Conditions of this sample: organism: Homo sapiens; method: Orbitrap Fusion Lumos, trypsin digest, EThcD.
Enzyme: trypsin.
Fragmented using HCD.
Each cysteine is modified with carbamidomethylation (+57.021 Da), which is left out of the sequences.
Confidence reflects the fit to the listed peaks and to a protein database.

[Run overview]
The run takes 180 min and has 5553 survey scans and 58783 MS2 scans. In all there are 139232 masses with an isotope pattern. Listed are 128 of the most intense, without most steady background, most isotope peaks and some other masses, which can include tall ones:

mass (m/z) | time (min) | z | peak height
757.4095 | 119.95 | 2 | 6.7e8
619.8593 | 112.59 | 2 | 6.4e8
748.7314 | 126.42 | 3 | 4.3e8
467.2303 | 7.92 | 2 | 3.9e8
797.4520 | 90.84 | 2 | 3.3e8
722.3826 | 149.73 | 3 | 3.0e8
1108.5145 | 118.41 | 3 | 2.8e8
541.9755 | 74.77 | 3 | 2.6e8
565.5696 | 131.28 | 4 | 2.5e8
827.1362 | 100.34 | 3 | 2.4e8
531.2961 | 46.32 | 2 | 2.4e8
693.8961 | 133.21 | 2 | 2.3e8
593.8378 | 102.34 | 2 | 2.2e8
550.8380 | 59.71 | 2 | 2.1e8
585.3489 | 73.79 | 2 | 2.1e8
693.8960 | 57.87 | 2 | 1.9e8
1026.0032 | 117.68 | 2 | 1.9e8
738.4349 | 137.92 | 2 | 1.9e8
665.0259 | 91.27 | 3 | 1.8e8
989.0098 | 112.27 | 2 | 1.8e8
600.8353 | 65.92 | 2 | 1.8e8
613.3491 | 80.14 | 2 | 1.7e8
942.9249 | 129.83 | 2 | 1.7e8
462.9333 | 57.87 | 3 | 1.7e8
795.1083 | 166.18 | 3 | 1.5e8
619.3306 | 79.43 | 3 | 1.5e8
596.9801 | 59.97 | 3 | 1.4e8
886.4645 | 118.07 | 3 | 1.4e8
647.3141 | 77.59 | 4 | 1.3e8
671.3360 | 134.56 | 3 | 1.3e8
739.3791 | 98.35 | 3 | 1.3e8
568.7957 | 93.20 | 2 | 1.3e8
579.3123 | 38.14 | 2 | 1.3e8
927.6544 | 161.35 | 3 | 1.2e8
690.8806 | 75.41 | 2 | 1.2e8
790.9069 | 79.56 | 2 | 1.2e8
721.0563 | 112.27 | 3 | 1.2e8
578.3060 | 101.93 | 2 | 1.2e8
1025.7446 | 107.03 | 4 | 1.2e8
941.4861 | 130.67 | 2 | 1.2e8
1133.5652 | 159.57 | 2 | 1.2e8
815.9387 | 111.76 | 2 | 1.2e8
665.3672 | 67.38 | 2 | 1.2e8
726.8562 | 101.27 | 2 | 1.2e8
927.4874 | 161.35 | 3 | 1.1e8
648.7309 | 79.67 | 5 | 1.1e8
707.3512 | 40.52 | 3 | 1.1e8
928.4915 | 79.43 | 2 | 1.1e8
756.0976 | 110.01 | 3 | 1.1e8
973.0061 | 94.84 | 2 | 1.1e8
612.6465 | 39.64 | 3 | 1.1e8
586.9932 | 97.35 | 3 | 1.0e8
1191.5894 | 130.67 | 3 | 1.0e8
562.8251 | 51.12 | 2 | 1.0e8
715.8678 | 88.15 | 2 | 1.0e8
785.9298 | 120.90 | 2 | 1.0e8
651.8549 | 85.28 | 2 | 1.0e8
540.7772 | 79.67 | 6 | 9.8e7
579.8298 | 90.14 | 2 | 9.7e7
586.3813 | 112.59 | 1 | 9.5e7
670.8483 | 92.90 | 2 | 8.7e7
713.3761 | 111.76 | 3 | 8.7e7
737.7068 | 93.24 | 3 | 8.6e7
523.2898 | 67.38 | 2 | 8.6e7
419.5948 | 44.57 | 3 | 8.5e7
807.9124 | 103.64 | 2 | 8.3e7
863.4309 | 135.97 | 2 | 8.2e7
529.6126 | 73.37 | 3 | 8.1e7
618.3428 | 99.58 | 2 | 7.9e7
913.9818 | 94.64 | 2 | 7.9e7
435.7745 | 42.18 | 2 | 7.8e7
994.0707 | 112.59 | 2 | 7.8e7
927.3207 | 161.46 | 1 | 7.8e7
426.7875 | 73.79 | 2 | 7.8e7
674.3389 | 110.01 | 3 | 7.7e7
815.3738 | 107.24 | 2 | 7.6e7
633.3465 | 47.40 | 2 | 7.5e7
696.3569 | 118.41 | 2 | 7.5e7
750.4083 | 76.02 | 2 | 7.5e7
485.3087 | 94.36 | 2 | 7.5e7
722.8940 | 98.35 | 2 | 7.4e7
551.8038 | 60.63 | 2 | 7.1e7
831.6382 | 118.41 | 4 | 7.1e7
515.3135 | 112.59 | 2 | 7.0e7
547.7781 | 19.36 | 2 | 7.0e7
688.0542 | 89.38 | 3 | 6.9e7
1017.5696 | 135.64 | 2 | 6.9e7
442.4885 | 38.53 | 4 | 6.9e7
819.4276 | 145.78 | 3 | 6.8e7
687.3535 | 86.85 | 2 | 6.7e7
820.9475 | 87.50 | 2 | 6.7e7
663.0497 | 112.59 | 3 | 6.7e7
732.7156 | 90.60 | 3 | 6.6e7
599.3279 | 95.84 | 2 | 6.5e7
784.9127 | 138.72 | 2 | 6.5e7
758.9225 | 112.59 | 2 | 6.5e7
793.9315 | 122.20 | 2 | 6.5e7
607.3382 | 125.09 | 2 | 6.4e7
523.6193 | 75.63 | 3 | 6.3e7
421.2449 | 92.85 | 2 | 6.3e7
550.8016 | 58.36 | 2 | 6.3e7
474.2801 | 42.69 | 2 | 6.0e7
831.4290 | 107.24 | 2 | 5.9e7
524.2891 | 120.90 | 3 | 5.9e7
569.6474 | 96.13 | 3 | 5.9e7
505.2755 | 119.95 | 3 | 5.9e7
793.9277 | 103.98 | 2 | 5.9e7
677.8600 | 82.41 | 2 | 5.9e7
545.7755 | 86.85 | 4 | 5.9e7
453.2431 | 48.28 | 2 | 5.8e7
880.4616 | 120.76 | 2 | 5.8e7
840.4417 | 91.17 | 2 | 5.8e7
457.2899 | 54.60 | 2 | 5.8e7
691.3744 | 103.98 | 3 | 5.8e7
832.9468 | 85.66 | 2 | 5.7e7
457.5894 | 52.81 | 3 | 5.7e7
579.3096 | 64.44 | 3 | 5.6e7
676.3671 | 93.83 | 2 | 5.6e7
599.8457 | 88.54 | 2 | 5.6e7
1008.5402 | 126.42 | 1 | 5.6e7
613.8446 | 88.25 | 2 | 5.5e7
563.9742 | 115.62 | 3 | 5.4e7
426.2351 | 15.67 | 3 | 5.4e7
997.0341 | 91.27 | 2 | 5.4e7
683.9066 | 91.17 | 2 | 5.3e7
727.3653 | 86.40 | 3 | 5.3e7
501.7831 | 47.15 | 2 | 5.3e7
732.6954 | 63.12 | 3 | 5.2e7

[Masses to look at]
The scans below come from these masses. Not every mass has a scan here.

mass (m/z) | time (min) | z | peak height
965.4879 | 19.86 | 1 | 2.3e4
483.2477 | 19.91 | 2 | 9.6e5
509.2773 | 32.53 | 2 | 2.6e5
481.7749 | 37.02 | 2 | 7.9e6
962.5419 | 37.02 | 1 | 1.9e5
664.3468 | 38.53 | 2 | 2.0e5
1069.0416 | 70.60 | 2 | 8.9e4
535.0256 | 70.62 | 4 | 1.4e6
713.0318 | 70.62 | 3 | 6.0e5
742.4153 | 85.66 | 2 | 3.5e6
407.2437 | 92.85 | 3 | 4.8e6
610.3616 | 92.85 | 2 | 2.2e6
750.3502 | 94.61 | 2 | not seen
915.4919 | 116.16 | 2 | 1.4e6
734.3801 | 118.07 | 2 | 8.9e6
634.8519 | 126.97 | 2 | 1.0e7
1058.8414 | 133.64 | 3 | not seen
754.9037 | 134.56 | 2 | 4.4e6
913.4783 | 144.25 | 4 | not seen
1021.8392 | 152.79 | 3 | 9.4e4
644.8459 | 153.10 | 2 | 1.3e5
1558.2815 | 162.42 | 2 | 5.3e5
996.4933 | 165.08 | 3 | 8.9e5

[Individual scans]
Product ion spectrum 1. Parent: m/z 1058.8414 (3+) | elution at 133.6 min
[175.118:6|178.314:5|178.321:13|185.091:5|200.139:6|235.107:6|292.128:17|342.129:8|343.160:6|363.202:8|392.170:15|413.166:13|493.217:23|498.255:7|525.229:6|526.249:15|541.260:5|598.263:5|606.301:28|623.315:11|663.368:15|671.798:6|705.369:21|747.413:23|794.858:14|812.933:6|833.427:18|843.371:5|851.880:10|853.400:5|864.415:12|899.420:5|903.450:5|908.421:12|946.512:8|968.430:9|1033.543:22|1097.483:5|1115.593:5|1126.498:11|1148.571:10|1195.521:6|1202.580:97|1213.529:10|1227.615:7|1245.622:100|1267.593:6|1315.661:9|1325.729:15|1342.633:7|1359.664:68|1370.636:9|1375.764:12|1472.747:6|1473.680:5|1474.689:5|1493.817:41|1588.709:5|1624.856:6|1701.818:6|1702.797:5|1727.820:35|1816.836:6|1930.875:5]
Ions assigned: 1245.622: y11 | 1359.664: y12 | 606.301: y5 | 493.217: y4 | 1033.543: y9 | 705.369: y6 | 833.427: y7 | 392.170: y3 | 794.858: b15^2+ | 908.421: b17^2+ | 623.315: y11^2+ | 1126.498: b11 | 1213.529: b12 | 851.880: b16^2+ | 1148.571: y10 | 968.430: b9 | 946.512: y8 | 1342.633: y12-NH3 | 1227.615: y11-H2O | 1701.818: y15 | 235.107: internal SF | 671.798: b13-H2O^2+ | 343.160: internal LDN | 1195.521: b12-H2O | 175.118: y1 | 200.139: internal KA | 525.229: b5 | 1472.747: y13 | 1588.709: b15 | 853.400: b8 | 1474.689: b14 isotope | 899.420: b17-H2O^2+ | 541.260: internal PDSLQ | 185.091: b2 | 843.371: b16-NH3^2+ | 598.263: b12-H2O^2+ | 1473.680: b14
Possible identities:
1) SPNPEKAEDSASFLDNINPDSLQVLTGCR, 0.99

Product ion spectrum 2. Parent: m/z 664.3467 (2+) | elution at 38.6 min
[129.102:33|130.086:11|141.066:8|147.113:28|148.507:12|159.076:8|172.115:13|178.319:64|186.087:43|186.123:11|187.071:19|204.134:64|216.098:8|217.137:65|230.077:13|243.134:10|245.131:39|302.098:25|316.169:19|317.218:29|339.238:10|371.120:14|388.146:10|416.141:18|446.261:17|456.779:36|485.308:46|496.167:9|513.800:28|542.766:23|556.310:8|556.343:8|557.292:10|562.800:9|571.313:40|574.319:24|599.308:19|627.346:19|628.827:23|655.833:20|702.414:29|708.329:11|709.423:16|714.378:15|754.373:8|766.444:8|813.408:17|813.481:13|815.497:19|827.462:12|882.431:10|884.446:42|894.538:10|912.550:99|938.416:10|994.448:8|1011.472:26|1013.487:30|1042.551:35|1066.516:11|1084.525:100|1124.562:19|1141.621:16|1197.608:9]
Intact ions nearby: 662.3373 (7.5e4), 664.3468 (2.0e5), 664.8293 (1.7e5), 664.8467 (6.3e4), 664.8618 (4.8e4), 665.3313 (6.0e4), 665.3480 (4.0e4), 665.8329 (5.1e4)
Ions assigned: 912.550: y8 | 204.134: y2 | 571.313: y10^2+ | 456.779: y8^2+ | 129.102: y1-H2O | 702.414: y6 | 317.218: y3 | 147.113: y1 | 513.800: y9^2+ | 1011.472: b9 | 302.098: b3 | 574.319: y5 | 628.827: y11^2+ | 655.833: precursor-NH3^2+ | 815.497: y7 | 1124.562: b10 | 187.071: b2 | 416.141: b4 | 446.261: y4 | 1141.621: y10 | 709.423: internal PLKQEL | 230.077: internal DN | 186.123: y2-H2O | 130.086: y1-NH3 | 557.292: y5-NH3 | 339.238: internal PLK | 388.146: a4 | 894.538: y8-H2O | 882.431: b8 | 243.134: internal EL | 496.167: b5-NH3 | 562.800: y10-NH3^2+ | 556.310: y5-H2O | 754.373: b7 | 994.448: b9-NH3 | 159.076: a2
Possible identities:
1) ADDNPLKQELGK, 0.99

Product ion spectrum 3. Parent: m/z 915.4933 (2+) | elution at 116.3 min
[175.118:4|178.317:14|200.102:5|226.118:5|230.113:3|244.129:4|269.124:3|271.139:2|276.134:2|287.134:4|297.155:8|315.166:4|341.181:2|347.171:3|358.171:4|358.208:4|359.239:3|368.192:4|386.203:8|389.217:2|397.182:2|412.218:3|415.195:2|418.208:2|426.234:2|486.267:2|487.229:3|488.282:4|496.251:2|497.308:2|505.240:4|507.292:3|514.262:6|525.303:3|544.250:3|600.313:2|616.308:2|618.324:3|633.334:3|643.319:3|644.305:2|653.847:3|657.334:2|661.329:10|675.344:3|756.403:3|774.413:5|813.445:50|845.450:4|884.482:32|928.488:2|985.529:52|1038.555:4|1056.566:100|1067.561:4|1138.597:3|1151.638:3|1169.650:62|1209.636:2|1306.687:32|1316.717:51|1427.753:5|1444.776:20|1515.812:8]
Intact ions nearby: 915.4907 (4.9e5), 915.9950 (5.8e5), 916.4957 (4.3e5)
Ions assigned: 1056.566: y10 | 1169.650: y11 | 985.529: y9 | 1316.717: y12 | 813.445: y7 | 884.482: y8 | 1444.776: y13 | 661.329: b7 | 386.203: b5 | 1515.812: y14 | 297.155: b4-H2O | 514.262: b6 | 226.118: b3-H2O | 1427.753: y13-NH3 | 200.102: internal AQ | 774.413: b8 | 358.208: a5 | 488.282: y4 | 315.166: b4 | 1038.555: y10-H2O | 358.171: internal SAAQ | 175.118: y1 | 244.129: b3 | 368.192: b5-H2O | 845.450: b9 | 643.319: b7-H2O | 230.113: internal SAA | 347.171: internal AQF | 359.239: y3 | 756.403: b8-H2O | 633.334: a7 | 1151.638: y11-H2O | 644.305: b7-NH3 | 496.251: b6-H2O | 928.488: b10-H2O | 418.208: internal AAQF | 276.134: internal QF | 389.217: internal QFI | 271.139: internal AAQ | 486.267: a6 | 341.181: internal ATAP
Possible identities:
1) GVSAAQFIATAPVEEIAR, 0.99

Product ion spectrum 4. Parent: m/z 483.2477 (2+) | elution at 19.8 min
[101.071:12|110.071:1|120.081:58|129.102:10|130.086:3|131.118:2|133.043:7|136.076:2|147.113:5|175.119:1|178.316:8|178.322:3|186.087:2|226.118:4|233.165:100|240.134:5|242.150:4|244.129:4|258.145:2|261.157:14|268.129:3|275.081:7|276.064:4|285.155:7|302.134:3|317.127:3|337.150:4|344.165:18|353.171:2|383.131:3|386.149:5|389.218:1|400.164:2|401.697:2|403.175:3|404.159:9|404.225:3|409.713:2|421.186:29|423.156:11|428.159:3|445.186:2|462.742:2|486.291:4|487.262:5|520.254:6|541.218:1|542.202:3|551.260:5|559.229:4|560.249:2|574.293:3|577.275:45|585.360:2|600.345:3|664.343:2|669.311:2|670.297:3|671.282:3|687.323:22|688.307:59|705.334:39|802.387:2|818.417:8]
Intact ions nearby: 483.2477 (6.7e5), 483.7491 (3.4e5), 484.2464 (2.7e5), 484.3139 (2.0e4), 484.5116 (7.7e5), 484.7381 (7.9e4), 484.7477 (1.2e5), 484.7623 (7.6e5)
Ions assigned: 233.165: a2 | 688.307: b6-NH3 | 120.081: imm F | 577.275: y5 | 705.334: b6 | 421.186: y3 | 687.323: b6-H2O | 261.157: b2 | 101.071: imm Q | 129.102: y1-H2O | 404.159: y3-NH3 | 818.417: y7 | 133.043: imm C(cam) | 275.081: internal CN | 285.155: internal QGV | 520.254: y4 | 147.113: y1 | 242.150: internal IQ | 244.129: y2-NH3 | 317.127: internal GVC | 130.086: y1-NH3 | 403.175: y3-H2O | 186.087: internal QG | 445.186: internal QGVC | 353.171: y6^2+ | 560.249: y5-NH3 | 409.713: y7^2+ | 389.218: b3
Possible identities:
1) FIQGVCNK, 0.99

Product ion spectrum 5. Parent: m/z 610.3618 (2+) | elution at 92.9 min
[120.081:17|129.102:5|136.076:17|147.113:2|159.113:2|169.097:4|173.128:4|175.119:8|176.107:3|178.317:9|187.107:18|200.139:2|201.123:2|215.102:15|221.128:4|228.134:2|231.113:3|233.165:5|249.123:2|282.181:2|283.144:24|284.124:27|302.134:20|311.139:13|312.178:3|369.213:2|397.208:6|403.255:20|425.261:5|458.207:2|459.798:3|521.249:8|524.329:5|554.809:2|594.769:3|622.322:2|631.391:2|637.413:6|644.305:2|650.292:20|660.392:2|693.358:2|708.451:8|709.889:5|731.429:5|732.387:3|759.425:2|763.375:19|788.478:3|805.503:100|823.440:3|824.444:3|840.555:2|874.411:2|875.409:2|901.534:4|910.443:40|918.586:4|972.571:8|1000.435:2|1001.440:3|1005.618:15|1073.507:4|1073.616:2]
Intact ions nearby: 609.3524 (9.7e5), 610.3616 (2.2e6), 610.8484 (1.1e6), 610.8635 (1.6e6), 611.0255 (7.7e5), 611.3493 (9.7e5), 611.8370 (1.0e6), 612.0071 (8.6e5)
Ions assigned: 805.503: y7 | 284.124: b3-H2O | 403.255: y7^2+ | 302.134: b3 | 187.107: a2 | 215.102: b2 | 1005.618: y9 | 175.119: y1 | 708.451: y6 | 637.413: y5 | 397.208: b4-H2O | 425.261: y3 | 524.329: y4 | 173.128: internal SL-CO | 169.097: internal PA | 918.586: y8 | 788.478: y7-NH3 | 459.798: y8^2+ | 312.178: y2 | 369.213: internal SLPA | 631.391: internal PALVLH | 282.181: internal LPA | 201.123: internal SL
Possible identities:
1) DVSLPALVLHR, 0.99
Further peaks fit a co-eluting peptide: FYFLEMNTR/2 at m/z 610.79, with 311.139: b2 | 458.207: b3 | 521.249: y4 | 650.292: y5 | 763.375: y6 | 910.443: y7 | 1073.507: y8

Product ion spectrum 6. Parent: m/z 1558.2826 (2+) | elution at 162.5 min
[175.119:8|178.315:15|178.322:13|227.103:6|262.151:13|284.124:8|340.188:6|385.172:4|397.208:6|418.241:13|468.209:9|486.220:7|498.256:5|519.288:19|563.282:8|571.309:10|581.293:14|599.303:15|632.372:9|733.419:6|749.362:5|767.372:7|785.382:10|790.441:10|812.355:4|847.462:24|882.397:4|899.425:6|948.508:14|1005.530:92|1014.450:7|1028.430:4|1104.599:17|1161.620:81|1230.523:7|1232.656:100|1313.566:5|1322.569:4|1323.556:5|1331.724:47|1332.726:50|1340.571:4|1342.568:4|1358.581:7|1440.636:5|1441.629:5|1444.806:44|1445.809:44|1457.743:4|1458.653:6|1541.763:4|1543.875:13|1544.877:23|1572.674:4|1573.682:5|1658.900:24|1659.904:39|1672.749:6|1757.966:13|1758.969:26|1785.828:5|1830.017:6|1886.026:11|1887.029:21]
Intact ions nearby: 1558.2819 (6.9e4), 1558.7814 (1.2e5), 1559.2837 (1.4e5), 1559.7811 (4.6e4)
Ions assigned: 1232.656: y14 | 1005.530: y11 | 1161.620: y13 | 1332.726: y15 isotope | 1331.724: y15 | 1445.809: y16 isotope | 1444.806: y16 | 1659.904: y18 isotope | 1758.969: y19 isotope | 1658.900: y18 | 847.462: y9 | 1544.877: y17 isotope | 1887.029: y21 isotope | 519.288: y5 | 1104.599: y12 | 599.303: b6 | 581.293: b6-H2O | 948.508: y10 | 262.151: y2 | 1543.875: y17 | 418.241: y4 | 1757.966: y19 | 1886.026: y21 | 785.382: b7 | 571.309: a6 | 790.441: y8 | 468.209: b5-H2O | 632.372: y6 | 284.124: internal GPE | 175.119: y1 | 1358.581: b13 | 1230.523: b11 | 486.220: b5 | 1014.450: b9 | 767.372: b7-H2O | 397.208: internal GPEI | 899.425: b8 | 733.419: y7 | 340.188: internal PEI | 227.103: internal PE | 1573.682: b15 isotope | 1441.629: b14-NH3 isotope | 1440.636: b14-NH3 | 385.172: internal TGPE | 1340.571: b13-H2O | 1572.674: b15 | 882.397: b8-NH3
Possible identities:
1) TTGPEIWNDTDGAVDVLVAGVGTGGTITGVSR, 0.50
2) TTGPEIWNDTDGAVDVLVAGVGTGGTLTGVSR, 0.50
Leucine and isoleucine cannot be told apart here.

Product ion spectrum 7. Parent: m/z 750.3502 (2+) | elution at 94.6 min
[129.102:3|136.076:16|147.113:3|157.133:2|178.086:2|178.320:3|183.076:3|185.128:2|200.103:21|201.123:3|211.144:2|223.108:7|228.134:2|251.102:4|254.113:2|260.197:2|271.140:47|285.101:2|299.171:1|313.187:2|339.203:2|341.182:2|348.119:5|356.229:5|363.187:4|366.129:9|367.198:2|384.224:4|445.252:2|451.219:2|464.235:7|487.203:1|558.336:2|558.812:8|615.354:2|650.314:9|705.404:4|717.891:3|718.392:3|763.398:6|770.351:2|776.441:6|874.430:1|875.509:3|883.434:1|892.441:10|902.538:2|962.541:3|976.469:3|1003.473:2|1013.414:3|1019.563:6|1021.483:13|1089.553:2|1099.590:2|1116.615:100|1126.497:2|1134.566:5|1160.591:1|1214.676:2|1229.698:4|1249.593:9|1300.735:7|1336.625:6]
Ions assigned: 136.076: imm Y | 1021.483: y8 | 892.441: y7 | 366.129: b3 | 650.314: y5 | 1249.593: y10 | 464.235: y4 | 223.108: a2 | 763.398: y6 | 1336.625: y11 | 1134.566: y9 | 348.119: b3-H2O | 251.102: b2 | 363.187: y3 | 129.102: y1-H2O | 147.113: y1 | 1003.473: y8-H2O | 487.203: internal DLEE | 874.430: y7-H2O
Possible identities:
1) YSDLEEIWTSEK, 0.99

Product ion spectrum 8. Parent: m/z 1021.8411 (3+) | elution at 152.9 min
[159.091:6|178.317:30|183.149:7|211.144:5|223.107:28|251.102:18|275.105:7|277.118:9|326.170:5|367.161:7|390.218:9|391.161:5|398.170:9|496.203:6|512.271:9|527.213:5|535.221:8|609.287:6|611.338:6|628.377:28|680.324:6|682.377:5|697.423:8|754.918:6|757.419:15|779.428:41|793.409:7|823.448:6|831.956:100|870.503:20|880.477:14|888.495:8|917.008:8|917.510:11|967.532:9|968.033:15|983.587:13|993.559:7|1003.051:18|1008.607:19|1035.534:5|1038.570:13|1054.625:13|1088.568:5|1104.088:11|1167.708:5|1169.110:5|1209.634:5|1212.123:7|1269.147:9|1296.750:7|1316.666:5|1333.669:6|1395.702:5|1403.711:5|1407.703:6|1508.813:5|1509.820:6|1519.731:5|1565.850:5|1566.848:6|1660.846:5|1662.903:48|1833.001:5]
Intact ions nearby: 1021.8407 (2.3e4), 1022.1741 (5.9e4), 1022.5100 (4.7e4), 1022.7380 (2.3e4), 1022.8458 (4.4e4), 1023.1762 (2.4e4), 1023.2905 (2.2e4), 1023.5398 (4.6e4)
Ions assigned: 831.956: y15^2+ | 1662.903: y15 | 223.107: a2 | 628.377: y5 | 870.503: y7 | 251.102: b2 | 1003.051: y19^2+ | 757.419: y6 | 968.033: y18^2+ isotope | 1054.625: y9 | 983.587: y8 | 1038.570: y20^2+ | 1104.088: y21^2+ | 917.510: y17^2+ isotope | 277.118: internal FE | 967.532: y18^2+ | 1269.147: y24^2+ | 398.170: b3 | 888.495: y16^2+ | 917.008: y17^2+ | 1212.123: y23^2+ | 1296.750: y11 | 183.149: internal LP-CO | 367.161: internal PGPD | 496.203: internal PGPDE | 609.287: internal PGPDEL | 1566.848: y14 isotope | 823.448: y15-NH3^2+ | 1333.669: y25^2+ | 754.918: y13^2+ | 1167.708: y10 | 1565.850: y14 | 527.213: b4 | 211.144: internal LP | 391.161: internal FEN | 1833.001: y17
Possible identities:
1) SYFENSEMAATGLPGPDELAILEPLRDK, 0.99

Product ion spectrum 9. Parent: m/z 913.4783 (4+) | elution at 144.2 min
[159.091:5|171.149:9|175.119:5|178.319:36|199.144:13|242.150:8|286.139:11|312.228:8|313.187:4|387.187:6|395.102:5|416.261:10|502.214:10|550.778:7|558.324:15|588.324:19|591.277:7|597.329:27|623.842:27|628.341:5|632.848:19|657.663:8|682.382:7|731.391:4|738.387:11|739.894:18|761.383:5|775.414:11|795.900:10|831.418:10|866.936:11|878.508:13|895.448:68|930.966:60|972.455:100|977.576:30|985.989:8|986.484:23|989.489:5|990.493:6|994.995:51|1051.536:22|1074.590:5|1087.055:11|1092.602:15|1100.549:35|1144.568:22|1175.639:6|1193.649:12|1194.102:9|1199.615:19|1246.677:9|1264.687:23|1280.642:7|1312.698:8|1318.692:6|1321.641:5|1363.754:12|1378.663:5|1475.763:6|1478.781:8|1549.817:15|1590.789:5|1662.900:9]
Ions assigned: 972.455: y8 | 895.448: y16^2+ | 930.966: y17^2+ | 994.995: y18^2+ | 1100.549: y9 | 977.576: b10 | 623.842: b13-H2O^2+ | 597.329: b12^2+ | 1264.687: b13 | 986.484: y18-NH3^2+ | 1051.536: y19^2+ | 1144.568: y21^2+ | 632.848: b13^2+ | 1199.615: y10 | 588.324: b12-H2O^2+ | 739.894: b15^2+ | 1549.817: b16 | 1092.602: b11 | 878.508: b9 | 199.144: b2 | 1363.754: b14 | 1193.649: b12 | 738.387: y12^2+ | 286.139: internal AVD | 866.936: y15^2+ | 1087.055: y20^2+ | 775.414: b16^2+ | 416.261: y3 | 831.418: y14^2+ | 795.900: y13^2+ | 1194.102: y22^2+ | 1246.677: b13-H2O | 171.149: a2 | 1662.900: b17 | 985.989: y18-H2O^2+ | 242.150: internal IQ | 312.228: b3 | 1312.698: y11 | 1478.781: b15 | 682.382: b14^2+ | 550.778: y9^2+ | 1475.763: y12 | 387.187: internal AVDT | 1175.639: b12-H2O | 175.119: y1 | 1590.789: y13 | 1074.590: b11-H2O | 628.341: y5 | 313.187: internal AIQ
Possible identities:
1) VVIVTAHSAVDTAVDAIQAGAADYLVKPCSPDQLR, 0.99

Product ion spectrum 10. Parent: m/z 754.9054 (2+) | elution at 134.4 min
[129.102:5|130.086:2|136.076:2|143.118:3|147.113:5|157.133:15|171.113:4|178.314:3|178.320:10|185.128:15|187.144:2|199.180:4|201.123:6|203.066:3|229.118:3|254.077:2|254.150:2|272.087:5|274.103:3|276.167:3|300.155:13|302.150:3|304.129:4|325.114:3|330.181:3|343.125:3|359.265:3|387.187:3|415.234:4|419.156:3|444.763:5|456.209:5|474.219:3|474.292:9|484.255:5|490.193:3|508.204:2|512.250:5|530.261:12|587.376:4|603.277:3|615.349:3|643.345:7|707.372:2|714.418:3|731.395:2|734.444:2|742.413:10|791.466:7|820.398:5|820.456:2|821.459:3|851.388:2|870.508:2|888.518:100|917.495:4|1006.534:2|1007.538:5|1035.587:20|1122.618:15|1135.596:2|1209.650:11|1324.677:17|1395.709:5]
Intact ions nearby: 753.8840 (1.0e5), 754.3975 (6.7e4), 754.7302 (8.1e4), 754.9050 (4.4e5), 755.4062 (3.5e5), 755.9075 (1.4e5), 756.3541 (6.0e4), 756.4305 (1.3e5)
Ions assigned: 888.518: y8 | 1035.587: y9 | 1324.677: y12 | 157.133: a2 | 1122.618: y10 | 185.128: b2 | 300.155: b3 | 530.261: internal PGFID | 1209.650: y11 | 474.292: y4 | 643.345: internal PGFIDL | 791.466: y7 | 201.123: internal ID-CO | 1395.709: y13 | 444.763: y8^2+ | 129.102: y1-H2O | 147.113: y1 | 456.209: b5-H2O | 587.376: y5 | 415.234: internal PGFI | 274.103: internal ADS | 387.187: b4 | 603.277: b6-H2O | 203.066: internal DS | 229.118: internal ID | 302.150: internal FPG | 359.265: y3 | 474.219: b5 | 130.086: y1-NH3 | 734.444: y6 | 870.508: y8-H2O
Possible identities:
1) LADSSFPGFIDLVK, 0.50
2) LADSSFPGFLDLVK, 0.50
Leucine and isoleucine cannot be told apart here.

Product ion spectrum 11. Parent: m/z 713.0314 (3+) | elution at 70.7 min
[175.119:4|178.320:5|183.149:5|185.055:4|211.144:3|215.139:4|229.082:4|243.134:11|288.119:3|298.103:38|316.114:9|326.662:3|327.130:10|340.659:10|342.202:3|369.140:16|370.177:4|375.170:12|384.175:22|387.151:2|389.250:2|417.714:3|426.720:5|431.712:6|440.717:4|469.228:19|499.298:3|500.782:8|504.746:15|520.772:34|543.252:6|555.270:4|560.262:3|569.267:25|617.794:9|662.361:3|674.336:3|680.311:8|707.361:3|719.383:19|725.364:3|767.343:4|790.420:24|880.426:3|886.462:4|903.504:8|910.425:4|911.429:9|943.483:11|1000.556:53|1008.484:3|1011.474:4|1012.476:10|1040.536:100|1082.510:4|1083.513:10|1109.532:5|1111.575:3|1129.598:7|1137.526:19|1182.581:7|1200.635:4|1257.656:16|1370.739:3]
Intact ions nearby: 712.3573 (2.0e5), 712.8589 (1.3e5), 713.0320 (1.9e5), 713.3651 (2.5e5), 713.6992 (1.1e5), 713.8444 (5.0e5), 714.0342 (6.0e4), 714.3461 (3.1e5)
Ions assigned: 1000.556: y9 | 298.103: internal ADE-H2O | 569.267: b11^2+ | 790.420: y7 | 384.175: b7^2+ | 469.228: b9^2+ | 1137.526: b11 | 719.383: y6 | 1257.656: y12 | 504.746: b10^2+ | 375.170: b7-H2O^2+ | 340.659: b6^2+ | 617.794: b12^2+ | 316.114: internal ADE | 500.782: y9^2+ | 903.504: y8 | 680.311: b6 | 1129.598: y10 | 543.252: b5 | 431.712: b8-H2O^2+ | 183.149: internal PL-CO | 1109.532: a11 | 767.343: b7 | 440.717: b8^2+ | 1200.635: y11 | 175.119: y1 | 211.144: internal PL | 662.361: y5 | 499.298: y4 | 880.426: b8 | 1370.739: y13 | 1008.484: b10 | 674.336: b13^2+ | 560.262: b11-H2O^2+ | 707.361: precursor-NH3^3+ | 387.151: internal ADEA
Possible identities:
1) RADEAHSIGAEPLAGYLNPR, 0.99

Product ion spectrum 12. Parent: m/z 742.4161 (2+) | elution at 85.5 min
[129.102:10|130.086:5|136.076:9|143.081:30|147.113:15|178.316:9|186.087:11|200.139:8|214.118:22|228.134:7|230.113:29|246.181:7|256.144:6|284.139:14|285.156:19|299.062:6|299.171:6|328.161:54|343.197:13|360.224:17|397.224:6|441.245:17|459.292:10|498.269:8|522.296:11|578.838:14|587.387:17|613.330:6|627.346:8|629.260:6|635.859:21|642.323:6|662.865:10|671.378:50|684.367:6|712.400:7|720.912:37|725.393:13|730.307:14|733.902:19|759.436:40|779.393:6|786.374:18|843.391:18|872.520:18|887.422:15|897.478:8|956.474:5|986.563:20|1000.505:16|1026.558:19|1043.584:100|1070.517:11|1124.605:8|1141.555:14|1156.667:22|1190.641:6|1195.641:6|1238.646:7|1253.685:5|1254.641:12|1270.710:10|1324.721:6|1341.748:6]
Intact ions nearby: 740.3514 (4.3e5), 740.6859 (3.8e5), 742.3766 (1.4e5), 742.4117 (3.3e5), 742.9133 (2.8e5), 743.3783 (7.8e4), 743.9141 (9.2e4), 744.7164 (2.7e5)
Ions assigned: 1043.584: y10 | 328.161: b3 | 671.378: y13^2+ | 759.436: y7 | 143.081: b1 | 1156.667: y11 | 214.118: b2 | 635.859: y12^2+ | 986.563: y9 | 733.902: precursor-NH3^2+ | 1026.558: y10-NH3 | 285.156: internal NLG | 872.520: y8 | 441.245: b4 | 587.387: y5 | 360.224: y3 | 147.113: y1 | 578.838: y11^2+ | 343.197: y3-NH3 | 725.393: b7 | 522.296: y10^2+ | 186.087: internal AN | 662.865: y13-NH3^2+ | 1270.710: y12 | 129.102: y1-H2O | 459.292: y4 | 1124.605: b11 | 200.139: internal NL-CO | 627.346: y12-NH3^2+ | 498.269: b5 | 246.181: y2 | 228.134: internal NL | 1238.646: b12 | 1324.721: y13-NH3 | 299.171: internal ANL | 1341.748: y13 | 1253.685: y12-NH3 | 130.086: y1-NH3
Possible identities:
1) [Carbamyl]-VANLGNLGDKVNVK, 0.85
2) another sequence or form, 0.15

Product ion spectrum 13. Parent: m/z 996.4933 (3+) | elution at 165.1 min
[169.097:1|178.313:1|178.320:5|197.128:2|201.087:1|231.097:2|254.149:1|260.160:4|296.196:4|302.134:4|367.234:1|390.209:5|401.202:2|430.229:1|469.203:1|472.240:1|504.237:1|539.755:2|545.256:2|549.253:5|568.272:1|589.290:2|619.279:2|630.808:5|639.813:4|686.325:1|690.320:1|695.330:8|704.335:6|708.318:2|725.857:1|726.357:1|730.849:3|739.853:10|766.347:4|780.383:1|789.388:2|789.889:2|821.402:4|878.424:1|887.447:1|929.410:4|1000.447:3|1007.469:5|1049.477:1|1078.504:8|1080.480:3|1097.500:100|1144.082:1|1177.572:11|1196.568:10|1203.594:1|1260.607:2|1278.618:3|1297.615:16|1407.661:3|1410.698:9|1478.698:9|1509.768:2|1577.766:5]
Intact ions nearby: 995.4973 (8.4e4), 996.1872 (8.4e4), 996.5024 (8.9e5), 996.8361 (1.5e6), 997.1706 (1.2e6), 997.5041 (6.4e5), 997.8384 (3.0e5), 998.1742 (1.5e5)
Ions assigned: 1097.500: y9 | 1297.615: y11 | 1177.572: b11 | 739.853: b14^2+ | 1196.568: y10 | 1478.698: b14 | 1410.698: y12 | 695.330: b13-H2O^2+ | 1078.504: b10 | 704.335: b13^2+ | 549.253: y9^2+ | 1007.469: b9 | 390.209: y3 | 1577.766: b15 | 630.808: b12-H2O^2+ | 929.410: y7 | 302.134: internal TAE | 639.813: b12^2+ | 821.402: b7 | 766.347: y6 | 1000.447: y8 | 730.849: b14-H2O^2+ | 1080.480: y9-NH3 | 1278.618: b12 | 1407.661: b13 | 789.889: b15^2+ isotope | 539.755: b10^2+ | 589.290: b11^2+ | 401.202: internal EAVT | 197.128: internal VP | 789.388: b15^2+ | 231.097: internal TE | 708.318: b6 | 1509.768: y13 | 545.256: b5 | 1260.607: b12-H2O | 619.279: y5 | 878.424: b8 | 887.447: b17-H2O^2+ | 169.097: internal PA | 430.229: b4 | 780.383: b15-H2O^2+ | 504.237: b9^2+ | 201.087: internal AE
Possible identities:
1) KTAEDYLGEAVTEAVITVPAYFNDSQR, 0.99

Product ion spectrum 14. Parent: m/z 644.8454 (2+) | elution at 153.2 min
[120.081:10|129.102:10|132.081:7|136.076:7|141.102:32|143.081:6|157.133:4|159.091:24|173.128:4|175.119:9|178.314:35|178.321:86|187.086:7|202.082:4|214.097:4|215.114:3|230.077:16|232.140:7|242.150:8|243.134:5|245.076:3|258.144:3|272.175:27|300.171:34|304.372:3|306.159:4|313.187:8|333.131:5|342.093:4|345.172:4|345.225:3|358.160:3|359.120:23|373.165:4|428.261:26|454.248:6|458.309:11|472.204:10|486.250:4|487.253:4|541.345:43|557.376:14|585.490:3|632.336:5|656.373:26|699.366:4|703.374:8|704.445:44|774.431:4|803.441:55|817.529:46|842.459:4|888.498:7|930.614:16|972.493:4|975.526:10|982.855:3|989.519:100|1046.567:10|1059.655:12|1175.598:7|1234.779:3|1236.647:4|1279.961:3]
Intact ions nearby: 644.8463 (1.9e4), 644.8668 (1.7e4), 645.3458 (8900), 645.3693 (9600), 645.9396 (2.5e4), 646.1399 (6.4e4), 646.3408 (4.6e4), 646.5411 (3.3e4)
Ions assigned: 989.519: y8 | 803.441: y7 | 541.345: y5 | 300.171: b2 | 272.175: a2 | 428.261: y4 | 656.373: y6 | 159.091: imm W | 120.081: imm F | 175.119: y1 | 1175.598: y9 | 232.140: y2 | 373.165: internal WW | 345.172: internal WW-CO | 972.493: y8-NH3 | 486.250: b3 | 215.114: y2-NH3
Possible identities:
1) IWWFDLPVGR, 0.99

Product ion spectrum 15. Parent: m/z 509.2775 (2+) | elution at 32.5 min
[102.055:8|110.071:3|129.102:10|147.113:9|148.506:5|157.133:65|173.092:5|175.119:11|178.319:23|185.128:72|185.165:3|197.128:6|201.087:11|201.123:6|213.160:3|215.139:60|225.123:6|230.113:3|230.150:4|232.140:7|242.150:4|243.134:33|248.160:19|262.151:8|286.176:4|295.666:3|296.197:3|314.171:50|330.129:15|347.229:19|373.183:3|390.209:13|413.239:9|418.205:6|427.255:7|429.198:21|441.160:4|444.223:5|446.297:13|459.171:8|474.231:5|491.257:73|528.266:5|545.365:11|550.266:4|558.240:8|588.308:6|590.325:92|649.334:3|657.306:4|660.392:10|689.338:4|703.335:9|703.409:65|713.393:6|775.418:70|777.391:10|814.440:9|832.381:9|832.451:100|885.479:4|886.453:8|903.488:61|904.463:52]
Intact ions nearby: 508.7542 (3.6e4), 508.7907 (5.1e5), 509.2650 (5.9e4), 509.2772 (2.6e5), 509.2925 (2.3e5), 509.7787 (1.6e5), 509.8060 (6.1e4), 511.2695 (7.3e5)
Ions assigned: 775.418: y7 | 215.139: a2 | 904.463: y8 | 243.134: b2 | 429.198: internal DDVV | 248.160: y2 | 347.229: y3 | 330.129: internal DDV | 446.297: y4 | 545.365: y5 | 660.392: y6 | 129.102: y1-H2O | 147.113: y1 | 413.239: internal DVVV | 886.453: y8-H2O | 459.171: internal EDDV | 102.055: imm E | 225.123: b2-H2O | 444.223: y8-NH3^2+ | 230.150: y2-H2O
Possible identities:
1) IEDDVVVTK, 0.99
Further peaks fit a co-eluting peptide: IAELVTQSR/2 at m/z 508.79, with 175.119: y1 | 185.128: b2 | 262.151: y2 | 314.171: b3 | 390.209: y3 | 427.255: b4 | 491.257: y4 | 590.325: y5 | 703.409: y6 | 832.451: y7 | 903.488: y8

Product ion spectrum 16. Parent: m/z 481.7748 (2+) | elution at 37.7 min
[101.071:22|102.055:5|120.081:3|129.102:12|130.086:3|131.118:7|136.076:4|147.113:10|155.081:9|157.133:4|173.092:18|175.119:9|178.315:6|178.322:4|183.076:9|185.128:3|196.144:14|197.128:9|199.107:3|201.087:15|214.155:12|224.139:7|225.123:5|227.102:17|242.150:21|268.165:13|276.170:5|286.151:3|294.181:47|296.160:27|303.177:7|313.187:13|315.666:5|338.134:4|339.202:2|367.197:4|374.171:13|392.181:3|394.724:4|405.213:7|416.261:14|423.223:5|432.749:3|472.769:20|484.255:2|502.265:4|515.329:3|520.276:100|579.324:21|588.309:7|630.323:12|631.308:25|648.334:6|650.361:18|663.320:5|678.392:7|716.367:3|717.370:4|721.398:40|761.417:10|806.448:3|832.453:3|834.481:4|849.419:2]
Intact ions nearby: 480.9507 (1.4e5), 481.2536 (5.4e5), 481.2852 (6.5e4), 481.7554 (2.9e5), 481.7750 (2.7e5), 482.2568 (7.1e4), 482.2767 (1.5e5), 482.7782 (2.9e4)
Ions assigned: 721.398: y6 | 296.160: b3-NH3 | 101.071: a1 | 579.324: y4 | 242.150: b2 | 472.769: precursor-H2O^2+ | 650.361: y5 | 416.261: y3 | 313.187: b3 | 214.155: a2 | 175.119: y1 | 303.177: y2 | 224.139: b2-H2O | 405.213: internal YIQ | 225.123: b2-NH3 | 136.076: imm Y | 834.481: y7 | 367.197: b4-NH3 | 286.151: y2-NH3
Possible identities:
1) QLAAYIQR, 0.99

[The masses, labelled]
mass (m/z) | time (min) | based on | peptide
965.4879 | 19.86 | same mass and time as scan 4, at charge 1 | FIQGVCNK
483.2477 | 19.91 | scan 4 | FIQGVCNK
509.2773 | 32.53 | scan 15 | IEDDVVVTK
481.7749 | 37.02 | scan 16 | QLAAYIQR
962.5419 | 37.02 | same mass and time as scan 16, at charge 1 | QLAAYIQR
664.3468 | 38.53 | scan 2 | ADDNPLKQELGK
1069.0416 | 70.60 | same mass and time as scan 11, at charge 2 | RADEAHSIGAEPLAGYLNPR
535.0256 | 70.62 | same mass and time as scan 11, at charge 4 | RADEAHSIGAEPLAGYLNPR
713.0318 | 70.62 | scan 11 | RADEAHSIGAEPLAGYLNPR
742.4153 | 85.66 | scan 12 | [Carbamyl]-VANLGNLGDKVNVK
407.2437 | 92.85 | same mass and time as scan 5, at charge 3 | DVSLPALVLHR
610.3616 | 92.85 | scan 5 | DVSLPALVLHR
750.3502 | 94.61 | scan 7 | YSDLEEIWTSEK
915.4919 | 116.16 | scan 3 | GVSAAQFIATAPVEEIAR
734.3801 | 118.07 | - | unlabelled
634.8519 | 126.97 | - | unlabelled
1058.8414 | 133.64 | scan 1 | SPNPEKAEDSASFLDNINPDSLQVLTGCR
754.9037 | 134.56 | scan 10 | LADSSFPGFIDLVK (I or L uncertain)
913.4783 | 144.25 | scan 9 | VVIVTAHSAVDTAVDAIQAGAADYLVKPCSPDQLR
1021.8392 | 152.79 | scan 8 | SYFENSEMAATGLPGPDELAILEPLRDK
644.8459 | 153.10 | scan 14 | IWWFDLPVGR
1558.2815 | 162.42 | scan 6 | TTGPEIWNDTDGAVDVLVAGVGTGGTITGVSR (I or L uncertain)
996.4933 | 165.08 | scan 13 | KTAEDYLGEAVTEAVITVPAYFNDSQR